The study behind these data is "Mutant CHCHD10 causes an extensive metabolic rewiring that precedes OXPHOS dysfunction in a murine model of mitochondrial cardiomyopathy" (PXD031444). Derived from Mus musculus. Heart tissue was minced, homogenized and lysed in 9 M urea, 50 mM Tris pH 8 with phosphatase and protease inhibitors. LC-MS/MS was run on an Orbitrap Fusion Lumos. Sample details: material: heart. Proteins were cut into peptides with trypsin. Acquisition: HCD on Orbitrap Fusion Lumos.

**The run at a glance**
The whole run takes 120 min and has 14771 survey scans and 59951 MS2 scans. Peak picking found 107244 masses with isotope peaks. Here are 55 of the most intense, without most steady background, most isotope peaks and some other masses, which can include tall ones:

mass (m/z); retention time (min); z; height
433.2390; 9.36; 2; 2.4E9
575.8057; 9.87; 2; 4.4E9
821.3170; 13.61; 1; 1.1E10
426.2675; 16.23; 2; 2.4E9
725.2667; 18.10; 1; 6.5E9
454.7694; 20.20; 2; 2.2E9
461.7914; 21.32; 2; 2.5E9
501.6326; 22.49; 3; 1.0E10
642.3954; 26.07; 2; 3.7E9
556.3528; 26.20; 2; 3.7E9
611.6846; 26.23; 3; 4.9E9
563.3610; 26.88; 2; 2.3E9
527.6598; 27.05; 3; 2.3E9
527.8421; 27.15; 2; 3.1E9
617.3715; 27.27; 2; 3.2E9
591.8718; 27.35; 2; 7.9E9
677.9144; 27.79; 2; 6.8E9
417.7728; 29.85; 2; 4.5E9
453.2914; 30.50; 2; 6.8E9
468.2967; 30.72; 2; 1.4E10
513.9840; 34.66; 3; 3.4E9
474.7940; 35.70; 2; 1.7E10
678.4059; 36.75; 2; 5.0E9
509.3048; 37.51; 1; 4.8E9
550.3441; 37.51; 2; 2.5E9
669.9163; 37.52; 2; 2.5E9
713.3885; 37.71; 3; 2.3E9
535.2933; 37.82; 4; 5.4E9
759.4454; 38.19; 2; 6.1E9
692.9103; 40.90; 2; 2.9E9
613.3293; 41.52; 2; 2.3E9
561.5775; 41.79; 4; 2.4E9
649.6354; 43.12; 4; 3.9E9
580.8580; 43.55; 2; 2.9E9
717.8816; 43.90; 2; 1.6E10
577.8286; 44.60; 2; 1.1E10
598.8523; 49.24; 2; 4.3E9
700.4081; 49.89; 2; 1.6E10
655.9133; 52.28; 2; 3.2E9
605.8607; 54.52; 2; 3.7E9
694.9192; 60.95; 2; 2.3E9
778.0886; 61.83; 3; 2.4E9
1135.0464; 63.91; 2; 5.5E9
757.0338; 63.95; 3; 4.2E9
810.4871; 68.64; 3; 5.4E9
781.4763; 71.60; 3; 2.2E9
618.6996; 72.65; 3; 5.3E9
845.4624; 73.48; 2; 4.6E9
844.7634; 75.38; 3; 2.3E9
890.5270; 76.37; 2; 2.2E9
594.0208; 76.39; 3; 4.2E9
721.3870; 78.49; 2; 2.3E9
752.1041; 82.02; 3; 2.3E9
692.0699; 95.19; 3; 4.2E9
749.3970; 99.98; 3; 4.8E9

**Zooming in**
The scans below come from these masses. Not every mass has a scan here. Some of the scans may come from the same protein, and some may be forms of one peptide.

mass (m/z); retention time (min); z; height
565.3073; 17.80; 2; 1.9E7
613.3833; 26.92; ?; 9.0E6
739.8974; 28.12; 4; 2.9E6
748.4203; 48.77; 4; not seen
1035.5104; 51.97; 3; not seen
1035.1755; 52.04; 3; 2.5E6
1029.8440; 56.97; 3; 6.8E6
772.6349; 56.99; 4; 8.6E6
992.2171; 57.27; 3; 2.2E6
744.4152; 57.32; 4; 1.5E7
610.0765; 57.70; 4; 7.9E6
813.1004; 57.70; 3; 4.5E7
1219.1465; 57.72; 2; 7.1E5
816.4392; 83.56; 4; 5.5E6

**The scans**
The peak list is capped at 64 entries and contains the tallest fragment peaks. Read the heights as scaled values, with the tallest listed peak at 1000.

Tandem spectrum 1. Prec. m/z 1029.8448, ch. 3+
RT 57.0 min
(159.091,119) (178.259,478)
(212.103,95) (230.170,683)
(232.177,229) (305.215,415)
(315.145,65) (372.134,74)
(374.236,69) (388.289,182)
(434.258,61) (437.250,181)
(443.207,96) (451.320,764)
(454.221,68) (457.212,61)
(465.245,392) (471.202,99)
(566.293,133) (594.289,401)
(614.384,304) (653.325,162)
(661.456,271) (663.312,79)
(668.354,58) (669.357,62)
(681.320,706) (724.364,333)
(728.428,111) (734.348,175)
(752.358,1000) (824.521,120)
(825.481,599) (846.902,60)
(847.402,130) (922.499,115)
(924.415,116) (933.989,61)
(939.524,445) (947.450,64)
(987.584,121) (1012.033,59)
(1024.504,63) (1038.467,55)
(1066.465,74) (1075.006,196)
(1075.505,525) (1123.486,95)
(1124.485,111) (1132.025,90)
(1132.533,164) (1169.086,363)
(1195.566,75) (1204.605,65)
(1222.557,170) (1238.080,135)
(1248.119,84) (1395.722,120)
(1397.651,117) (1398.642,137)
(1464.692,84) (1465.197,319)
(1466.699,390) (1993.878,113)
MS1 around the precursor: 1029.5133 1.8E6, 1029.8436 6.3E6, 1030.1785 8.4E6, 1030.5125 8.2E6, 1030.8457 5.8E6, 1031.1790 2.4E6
Sequences that fit:
1. (tmtpro)-C(cam)ESAPGC(cam)GVWQRPMIDNPNYK(tmtpro) [0.99]
Protein: Calnexin (Canx, P35564)
Interpreted peaks: imm W = 159.091 | internal NP = 212.103 | whole tag = 305.215 | internal WQ = 315.145 | internal PGC(cam)G = 372.134 | a1 = 437.250 | y1 = 451.320 | internal PMID = 457.212 | b1 = 465.245 | internal PGC(cam)GV = 471.202 | a2 = 566.293 | b2 = 594.289 | y2 = 614.384 | a3 = 653.325 | b3-H2O = 663.312 | b3 = 681.320 | a4 = 724.364 | y3 = 728.428 | b4-H2O = 734.348 | b4 = 752.358 | y4 = 825.481 | b12(2+) = 846.902 | y5-NH3 = 922.499 | y5 = 939.524 | a7 = 1038.467 | b7 = 1066.465 | b16(2+) = 1075.006 | b8 = 1123.486 | b8 M+1 = 1124.485 | b17(2+) = 1132.025 | b17(2+) M+1 = 1132.533 | b9 = 1222.557 | y9 = 1395.722

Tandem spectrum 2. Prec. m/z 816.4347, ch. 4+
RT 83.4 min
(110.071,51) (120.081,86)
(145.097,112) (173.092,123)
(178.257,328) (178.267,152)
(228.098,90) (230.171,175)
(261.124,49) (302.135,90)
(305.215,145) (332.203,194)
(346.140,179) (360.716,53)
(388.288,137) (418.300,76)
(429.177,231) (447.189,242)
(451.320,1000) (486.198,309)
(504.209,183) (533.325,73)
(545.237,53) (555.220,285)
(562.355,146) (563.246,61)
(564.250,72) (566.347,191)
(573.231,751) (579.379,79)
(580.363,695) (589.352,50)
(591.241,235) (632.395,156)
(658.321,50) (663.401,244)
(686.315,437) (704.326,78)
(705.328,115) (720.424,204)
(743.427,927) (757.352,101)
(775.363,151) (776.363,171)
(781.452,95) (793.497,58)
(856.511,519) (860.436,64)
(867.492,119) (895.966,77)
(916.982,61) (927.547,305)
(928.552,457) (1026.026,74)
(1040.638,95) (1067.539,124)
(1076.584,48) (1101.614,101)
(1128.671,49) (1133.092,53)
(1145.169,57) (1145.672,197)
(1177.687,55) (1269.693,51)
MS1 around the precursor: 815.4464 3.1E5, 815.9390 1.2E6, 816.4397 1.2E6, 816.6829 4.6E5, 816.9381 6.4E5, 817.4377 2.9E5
Sequences that fit:
1. TAELSLDQFHDK(tmtpro)TPYTIMFGPDK(tmtpro) [0.90]
Protein: Calnexin (Canx, P35564)
Interpreted peaks: imm H = 110.071 | imm F = 120.081 | a2 = 145.097 | b2 = 173.092 | b3 = 302.135 | whole tag = 305.215 | y3(2+) = 332.203 | y4(2+) = 360.716 | y1 = 451.320 | y2 = 566.347 | y3 = 663.401 | y4 = 720.424 | y5 = 867.492 | b13(2+) = 895.966 | b15(2+) = 1026.026 | b16-H2O(2+) = 1067.539 | b17(2+) = 1133.092

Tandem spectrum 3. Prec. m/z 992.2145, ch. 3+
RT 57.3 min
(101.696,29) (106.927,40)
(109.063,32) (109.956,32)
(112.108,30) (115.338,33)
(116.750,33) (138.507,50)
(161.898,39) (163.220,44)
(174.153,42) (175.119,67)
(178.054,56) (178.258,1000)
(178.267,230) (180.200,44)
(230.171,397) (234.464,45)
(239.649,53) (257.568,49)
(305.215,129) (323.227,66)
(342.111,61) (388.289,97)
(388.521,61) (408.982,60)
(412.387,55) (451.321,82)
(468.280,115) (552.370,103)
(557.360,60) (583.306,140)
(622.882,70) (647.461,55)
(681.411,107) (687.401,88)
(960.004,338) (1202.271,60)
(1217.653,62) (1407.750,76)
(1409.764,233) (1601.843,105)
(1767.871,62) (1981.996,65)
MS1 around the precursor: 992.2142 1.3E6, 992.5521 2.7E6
Sequences that fit:
1. (tmtpro)-YDGK(tmtpro)WEVDEMK(tmtpro)ETK(tmtpro) [0.99]
Protein: Calnexin (Canx, P35564)
Interpreted peaks: whole tag = 305.215 | y1 = 451.321 | b1 = 468.280 | y2 = 552.370 | y4(2+) = 557.360 | b2 = 583.306 | y5(2+) = 622.882 | y3 = 681.411 | y6(2+) = 687.401 | b8 = 1601.843

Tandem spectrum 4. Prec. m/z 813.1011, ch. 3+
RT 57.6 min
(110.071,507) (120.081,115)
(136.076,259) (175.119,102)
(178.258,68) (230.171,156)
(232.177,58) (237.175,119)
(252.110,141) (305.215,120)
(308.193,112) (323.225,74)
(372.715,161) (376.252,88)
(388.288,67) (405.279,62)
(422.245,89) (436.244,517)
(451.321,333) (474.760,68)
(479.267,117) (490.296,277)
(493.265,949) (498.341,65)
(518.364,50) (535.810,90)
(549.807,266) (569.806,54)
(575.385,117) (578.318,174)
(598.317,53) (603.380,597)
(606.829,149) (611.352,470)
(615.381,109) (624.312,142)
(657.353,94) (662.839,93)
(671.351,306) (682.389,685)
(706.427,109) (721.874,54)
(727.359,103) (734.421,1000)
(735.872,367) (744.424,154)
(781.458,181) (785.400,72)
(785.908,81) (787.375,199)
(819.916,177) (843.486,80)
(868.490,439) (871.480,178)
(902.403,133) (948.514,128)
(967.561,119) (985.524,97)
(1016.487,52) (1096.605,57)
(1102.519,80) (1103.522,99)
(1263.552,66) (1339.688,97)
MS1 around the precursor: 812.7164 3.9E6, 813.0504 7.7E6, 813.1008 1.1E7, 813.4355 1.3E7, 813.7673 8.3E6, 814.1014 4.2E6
Sequences that fit:
1. (tmtpro)-ANLMHNLGGEEVSVAC(cam)K(tmtpro) [0.99]
Protein: Alpha-2-HS-glycoprotein (Ahsg, P29699)
Interpreted peaks: imm H = 110.071 | internal HN = 252.110 | whole tag = 305.215 | b1 = 376.252 | b5(2+) = 436.244 | y1 = 451.321 | b2 = 490.296 | b6(2+) = 493.265 | b7(2+) = 549.807 | b8-NH3(2+) = 569.806 | a3 = 575.385 | b8(2+) = 578.318 | b9-NH3(2+) = 598.317 | b3 = 603.380 | b9(2+) = 606.829 | y2 = 611.352 | b10-NH3(2+) = 662.839 | b10(2+) = 671.351 | y3 = 682.389 | a4 = 706.427 | b11-NH3(2+) = 727.359 | b4 = 734.421 | b11(2+) = 735.872 | y4 = 781.458 | b12(2+) = 785.400 | b12(2+) M+1 = 785.908 | b13-H2O(2+) = 819.916 | a5 = 843.486 | y5 = 868.490 | b5 = 871.480 | y6 = 967.561 | b6 = 985.524 | y7 = 1096.605 | y10 = 1339.688

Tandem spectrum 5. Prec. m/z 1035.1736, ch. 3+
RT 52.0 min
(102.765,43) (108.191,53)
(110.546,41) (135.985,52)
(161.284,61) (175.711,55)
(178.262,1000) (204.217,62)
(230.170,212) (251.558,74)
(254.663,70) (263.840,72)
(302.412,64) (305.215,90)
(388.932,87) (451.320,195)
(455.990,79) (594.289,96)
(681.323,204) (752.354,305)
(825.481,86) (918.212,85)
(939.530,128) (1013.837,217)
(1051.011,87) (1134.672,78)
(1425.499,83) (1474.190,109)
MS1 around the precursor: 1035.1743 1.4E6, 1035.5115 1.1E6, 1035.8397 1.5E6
Compared with scan 1, the neutral mass is about 15.99 Da heavier. The peaks in common include that scan's b2, b3, b4, y1, y4 and y5.
Sequences that fit:
1. (tmtpro)-C(cam)ESAPGC(cam)GVWQRPM(ox)IDNPNYK(tmtpro) [0.90]
Protein: Calnexin (Canx, P35564)
Interpreted peaks: whole tag = 305.215 | y1 = 451.320 | b2 = 594.289 | b3 = 681.323 | b4 = 752.354 | y4 = 825.481 | y5 = 939.530 | precursor-CH4SO(3+) = 1013.837

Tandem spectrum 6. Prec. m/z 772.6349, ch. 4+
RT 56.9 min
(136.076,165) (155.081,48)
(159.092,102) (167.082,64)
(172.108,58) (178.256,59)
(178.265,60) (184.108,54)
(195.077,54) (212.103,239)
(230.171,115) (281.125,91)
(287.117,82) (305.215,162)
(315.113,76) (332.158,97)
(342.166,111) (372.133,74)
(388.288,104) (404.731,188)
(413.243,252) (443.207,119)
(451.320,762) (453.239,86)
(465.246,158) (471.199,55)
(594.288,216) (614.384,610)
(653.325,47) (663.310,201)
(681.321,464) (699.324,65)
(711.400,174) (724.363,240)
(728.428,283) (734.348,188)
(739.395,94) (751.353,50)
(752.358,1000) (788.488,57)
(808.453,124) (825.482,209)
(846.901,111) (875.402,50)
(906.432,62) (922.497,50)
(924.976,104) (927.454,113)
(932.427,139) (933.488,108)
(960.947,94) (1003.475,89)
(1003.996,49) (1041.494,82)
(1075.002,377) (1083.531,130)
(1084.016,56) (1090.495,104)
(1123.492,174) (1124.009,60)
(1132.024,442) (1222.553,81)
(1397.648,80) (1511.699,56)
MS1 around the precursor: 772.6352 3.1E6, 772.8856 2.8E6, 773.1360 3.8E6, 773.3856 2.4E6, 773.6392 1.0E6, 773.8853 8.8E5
Same neutral mass as scan 1, at another charge and at about the same time. Recurring here: scan 1's b9, b12(2+), b16(2+), b17(2+), y1, y2, y3 and y4.
Sequences that fit:
1. (tmtpro)-C(cam)ESAPGC(cam)GVWQRPMIDNPNYK(tmtpro) [0.99]
Protein: Calnexin (Canx, P35564)
Interpreted peaks: imm Y = 136.076 | internal PG = 155.081 | imm W = 159.092 | internal NP-CO = 184.108 | internal NP = 212.103 | whole tag = 305.215 | internal PGC(cam) = 315.113 | internal PGC(cam)G = 372.133 | y4-NH3(2+) = 404.731 | y4(2+) = 413.243 | y1 = 451.320 | b1 = 465.246 | internal PGC(cam)GV = 471.199 | b2 = 594.288 | y2 = 614.384 | a3 = 653.325 | b3-H2O = 663.310 | b3 = 681.321 | y3-NH3 = 711.400 | a4 = 724.363 | y3 = 728.428 | b4-H2O = 734.348 | b4 = 752.358 | y4-NH3 = 808.453 | y4 = 825.482 | b12(2+) = 846.901 | b6 = 906.432 | y5-NH3 = 922.497 | y12-NH3(2+) = 924.976 | y12(2+) = 933.488 | b14(2+) = 960.947 | b16(2+) = 1075.002 | b8 = 1123.492 | b17(2+) = 1132.024 | b9 = 1222.553

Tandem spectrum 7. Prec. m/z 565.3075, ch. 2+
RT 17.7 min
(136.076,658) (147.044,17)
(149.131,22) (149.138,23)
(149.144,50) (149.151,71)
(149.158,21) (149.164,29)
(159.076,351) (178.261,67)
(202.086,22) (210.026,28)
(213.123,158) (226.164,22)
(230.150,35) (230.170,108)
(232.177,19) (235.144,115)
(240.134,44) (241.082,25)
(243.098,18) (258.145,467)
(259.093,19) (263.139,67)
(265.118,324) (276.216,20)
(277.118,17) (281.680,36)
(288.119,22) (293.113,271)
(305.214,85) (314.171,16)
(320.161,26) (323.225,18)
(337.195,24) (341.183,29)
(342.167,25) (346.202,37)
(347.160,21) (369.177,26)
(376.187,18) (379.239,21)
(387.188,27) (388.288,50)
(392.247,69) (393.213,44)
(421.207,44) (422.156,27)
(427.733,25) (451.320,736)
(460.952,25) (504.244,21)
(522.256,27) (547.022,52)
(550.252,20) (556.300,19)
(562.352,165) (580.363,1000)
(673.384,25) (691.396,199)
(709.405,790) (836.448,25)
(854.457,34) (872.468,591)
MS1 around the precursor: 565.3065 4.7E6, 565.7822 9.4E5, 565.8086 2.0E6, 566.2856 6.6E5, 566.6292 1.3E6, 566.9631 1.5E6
Sequences that fit:
1. TGVYEEK(tmtpro) [0.95]
Protein: Calnexin (Canx, P35564)
Interpreted peaks: imm Y = 136.076 | b2 = 159.076 | a3 = 230.150 | internal VY-CO = 235.144 | b3-H2O = 240.134 | internal EE-H2O = 241.082 | b3 = 258.145 | internal EE = 259.093 | internal VY = 263.139 | internal YE-CO = 265.118 | internal YE = 293.113 | whole tag = 305.214 | internal GVY = 320.161 | a4 = 393.213 | b4 = 421.207 | internal YEE = 422.156 | y4-H2O(2+) = 427.733 | y1 = 451.320 | a5 = 522.256 | b5 = 550.252 | precursor-H2O(2+) = 556.300 | y2-H2O = 562.352 | y2 = 580.363 | y3-H2O = 691.396 | y3 = 709.405 | y4-H2O = 854.457 | y4 = 872.468

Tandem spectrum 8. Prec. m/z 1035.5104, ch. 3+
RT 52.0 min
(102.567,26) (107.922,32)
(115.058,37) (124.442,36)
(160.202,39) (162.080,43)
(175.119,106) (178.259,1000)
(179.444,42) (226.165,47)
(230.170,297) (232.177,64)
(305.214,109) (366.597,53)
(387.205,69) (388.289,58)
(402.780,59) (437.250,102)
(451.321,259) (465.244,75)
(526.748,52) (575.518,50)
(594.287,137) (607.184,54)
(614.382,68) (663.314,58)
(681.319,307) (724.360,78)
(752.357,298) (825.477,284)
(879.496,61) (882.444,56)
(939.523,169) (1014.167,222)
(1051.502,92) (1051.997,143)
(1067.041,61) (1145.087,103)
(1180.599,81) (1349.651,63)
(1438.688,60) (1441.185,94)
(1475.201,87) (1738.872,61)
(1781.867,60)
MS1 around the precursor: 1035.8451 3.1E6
Sequences that fit:
1. (tmtpro)-C(cam)ESAP(ox)GC(cam)GVWQRPMIDNPNYK(tmtpro) selected as M+1 [0.45]
2. (tmtpro)-C(cam)ESAPGC(cam)GVWQRPM(ox)IDNPNYK(tmtpro) selected as M+1 [0.35]
3. (tmtpro)-C(cam)ESAPGC(cam)GVW(ox)QRPMIDNPNYK(tmtpro) selected as M+1 [0.05]
The peaks do not settle the modification site.
Protein: Calnexin (Canx, P35564)
Interpreted peaks (first sequence): y1(2+) = 226.165 | whole tag = 305.214 | a1 = 437.250 | y1 = 451.321 | b1 = 465.244 | b2 = 594.287 | y2 = 614.382 | b3-H2O = 663.314 | b3 = 681.319 | a4 = 724.360 | b4 = 752.357 | y4 = 825.477 | y5 = 939.523

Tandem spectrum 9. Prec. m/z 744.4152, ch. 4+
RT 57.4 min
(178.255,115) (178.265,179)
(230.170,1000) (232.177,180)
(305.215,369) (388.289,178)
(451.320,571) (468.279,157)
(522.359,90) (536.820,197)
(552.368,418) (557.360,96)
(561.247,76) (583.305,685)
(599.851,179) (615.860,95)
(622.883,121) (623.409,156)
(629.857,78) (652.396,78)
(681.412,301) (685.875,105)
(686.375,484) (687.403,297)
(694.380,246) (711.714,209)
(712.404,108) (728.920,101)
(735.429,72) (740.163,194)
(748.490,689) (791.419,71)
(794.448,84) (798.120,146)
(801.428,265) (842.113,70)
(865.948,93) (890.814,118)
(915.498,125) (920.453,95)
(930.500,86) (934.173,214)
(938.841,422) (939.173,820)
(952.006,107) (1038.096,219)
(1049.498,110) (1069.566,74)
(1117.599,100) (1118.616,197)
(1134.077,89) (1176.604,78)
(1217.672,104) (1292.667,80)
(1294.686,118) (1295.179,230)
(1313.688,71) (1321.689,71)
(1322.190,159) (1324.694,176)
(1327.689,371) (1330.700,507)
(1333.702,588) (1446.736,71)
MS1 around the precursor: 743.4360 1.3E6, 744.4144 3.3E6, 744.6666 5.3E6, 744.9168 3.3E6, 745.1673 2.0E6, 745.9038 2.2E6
Same neutral mass as scan 3, at another charge and at about the same time. Recurring here: scan 3's b1, b2, y1, y2, y3, y4(2+), y5(2+) and y6(2+).
Sequences that fit:
1. (tmtpro)-YDGK(tmtpro)WEVDEMK(tmtpro)ETK(tmtpro) [0.99]
Protein: Calnexin (Canx, P35564)
Interpreted peaks: whole tag = 305.215 | y1 = 451.320 | b1 = 468.279 | b4(2+) = 536.820 | y2 = 552.368 | y4(2+) = 557.360 | b2 = 583.305 | y5(2+) = 622.883 | b5(2+) = 629.857 | y3 = 681.412 | y6(2+) = 687.403 | b6(2+) = 694.380 | precursor-NH3(4+) = 740.163 | y8(2+) = 794.448 | y12(3+) = 798.120 | b8(2+) = 801.428 | b13(3+) = 842.113 | b9(2+) = 865.948 | y10(2+) = 952.006

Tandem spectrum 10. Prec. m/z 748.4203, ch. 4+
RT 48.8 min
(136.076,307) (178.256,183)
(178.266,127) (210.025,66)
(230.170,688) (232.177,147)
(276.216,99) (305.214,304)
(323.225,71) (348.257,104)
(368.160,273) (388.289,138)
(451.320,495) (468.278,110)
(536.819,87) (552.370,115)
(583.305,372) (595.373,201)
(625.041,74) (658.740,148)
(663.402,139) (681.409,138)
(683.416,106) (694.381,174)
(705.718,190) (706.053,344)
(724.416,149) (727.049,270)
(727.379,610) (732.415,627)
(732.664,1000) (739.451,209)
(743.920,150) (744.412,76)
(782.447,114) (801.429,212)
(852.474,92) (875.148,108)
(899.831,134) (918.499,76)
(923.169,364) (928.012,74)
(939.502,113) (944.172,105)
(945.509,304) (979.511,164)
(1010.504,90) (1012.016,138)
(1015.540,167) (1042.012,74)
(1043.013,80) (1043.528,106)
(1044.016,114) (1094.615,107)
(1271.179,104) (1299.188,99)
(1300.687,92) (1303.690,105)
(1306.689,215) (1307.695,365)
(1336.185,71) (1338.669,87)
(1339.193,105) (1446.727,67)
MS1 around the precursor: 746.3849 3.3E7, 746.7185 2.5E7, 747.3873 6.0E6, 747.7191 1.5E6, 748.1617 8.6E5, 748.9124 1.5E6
Compared with scan 9, the neutral mass is about 16.02 Da heavier. Shared peaks include scan 9's b1, b2, b4(2+), b6(2+), b8(2+), y1, y2 and y3.
Sequences that fit:
1. (tmtpro)-YDGK(tmtpro)WEVDEM(ox)K(tmtpro)ETK(tmtpro) [0.90]
Protein: Calnexin (Canx, P35564)
Interpreted peaks: imm Y = 136.076 | whole tag = 305.214 | y1 = 451.320 | b1 = 468.278 | b4(2+) = 536.819 | y2 = 552.370 | b2 = 583.305 | y3-H2O = 663.402 | y3 = 681.409 | b6(2+) = 694.381 | precursor-CH4SO(4+) = 732.415 | precursor-CH4SO(4+) M+1 = 732.664 | b7(2+) = 743.920 | b8(2+) = 801.429

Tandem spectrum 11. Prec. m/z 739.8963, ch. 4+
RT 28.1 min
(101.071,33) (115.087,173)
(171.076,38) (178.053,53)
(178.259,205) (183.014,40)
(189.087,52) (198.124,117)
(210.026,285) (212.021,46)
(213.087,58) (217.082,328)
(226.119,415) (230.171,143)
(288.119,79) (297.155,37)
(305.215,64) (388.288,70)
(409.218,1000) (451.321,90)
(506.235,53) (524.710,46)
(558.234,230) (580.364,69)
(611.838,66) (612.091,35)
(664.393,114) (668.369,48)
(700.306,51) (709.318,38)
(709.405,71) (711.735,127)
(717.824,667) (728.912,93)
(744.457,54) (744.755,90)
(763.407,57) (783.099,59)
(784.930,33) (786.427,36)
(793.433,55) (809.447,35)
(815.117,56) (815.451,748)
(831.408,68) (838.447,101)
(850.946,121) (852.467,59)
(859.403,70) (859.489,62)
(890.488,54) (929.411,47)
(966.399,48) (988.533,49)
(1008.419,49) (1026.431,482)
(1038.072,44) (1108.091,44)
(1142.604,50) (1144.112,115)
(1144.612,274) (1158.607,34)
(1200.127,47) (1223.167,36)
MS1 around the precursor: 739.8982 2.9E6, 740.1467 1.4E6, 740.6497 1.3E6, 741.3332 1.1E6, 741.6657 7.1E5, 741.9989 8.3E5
Sequences that fit:
1. TDAPQPDVK(tmtpro)DEEGK(tmtpro)EEEK(tmtpro) [0.99]
Protein: Calnexin (Canx, P35564)
Interpreted peaks: imm Q = 101.071 | a2 = 189.087 | b2 = 217.082 | b3 = 288.119 | internal APQ = 297.155 | whole tag = 305.215 | y1 = 451.321 | y2 = 580.364 | y6(2+) = 664.393 | y3 = 709.405 | y10(3+) = 711.735 | y7(2+) = 728.912 | internal PDVK(tmtpro) = 744.457 | y11(3+) = 744.755 | y12(3+) = 783.099 | y8(2+) = 793.433 | y13(3+) = 815.451 | y4 = 838.447 | y9(2+) = 850.946 | internal PDVK(tmtpro)D = 859.489 | y15(3+) = 890.488 | internal PDVK(tmtpro)DE = 988.533

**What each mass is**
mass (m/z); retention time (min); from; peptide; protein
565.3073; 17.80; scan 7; TGVYEEK(tmtpro); Canx
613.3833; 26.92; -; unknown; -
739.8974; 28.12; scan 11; TDAPQPDVK(tmtpro)DEEGK(tmtpro)EEEK(tmtpro); Canx
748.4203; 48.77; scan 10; (tmtpro)-YDGK(tmtpro)WEVDEM(ox)K(tmtpro)ETK(tmtpro); Canx
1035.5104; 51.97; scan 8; (tmtpro)-C(cam)ESAP(ox)GC(cam)GVWQRPMIDNPNYK(tmtpro) selected as M+1 (site uncertain); Canx
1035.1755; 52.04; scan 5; (tmtpro)-C(cam)ESAPGC(cam)GVWQRPM(ox)IDNPNYK(tmtpro); Canx
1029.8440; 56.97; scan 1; (tmtpro)-C(cam)ESAPGC(cam)GVWQRPMIDNPNYK(tmtpro); Canx
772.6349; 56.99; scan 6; (tmtpro)-C(cam)ESAPGC(cam)GVWQRPMIDNPNYK(tmtpro); Canx
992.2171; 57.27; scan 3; (tmtpro)-YDGK(tmtpro)WEVDEMK(tmtpro)ETK(tmtpro); Canx
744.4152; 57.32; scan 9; (tmtpro)-YDGK(tmtpro)WEVDEMK(tmtpro)ETK(tmtpro); Canx
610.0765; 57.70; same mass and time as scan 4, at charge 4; (tmtpro)-ANLMHNLGGEEVSVAC(cam)K(tmtpro); Ahsg
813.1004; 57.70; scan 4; (tmtpro)-ANLMHNLGGEEVSVAC(cam)K(tmtpro); Ahsg
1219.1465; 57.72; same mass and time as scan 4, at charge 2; (tmtpro)-ANLMHNLGGEEVSVAC(cam)K(tmtpro); Ahsg
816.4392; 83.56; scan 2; TAELSLDQFHDK(tmtpro)TPYTIMFGPDK(tmtpro); Canx

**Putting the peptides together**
- Scans 1, 2, 3, 5, 6, 7, 8, 9, 10 and 11: 5 peptides of Calnexin (Canx, P35564). These scans cover residues 101-114, 172-194, 212-218, 361-381 and 518-535 of its 591 residues.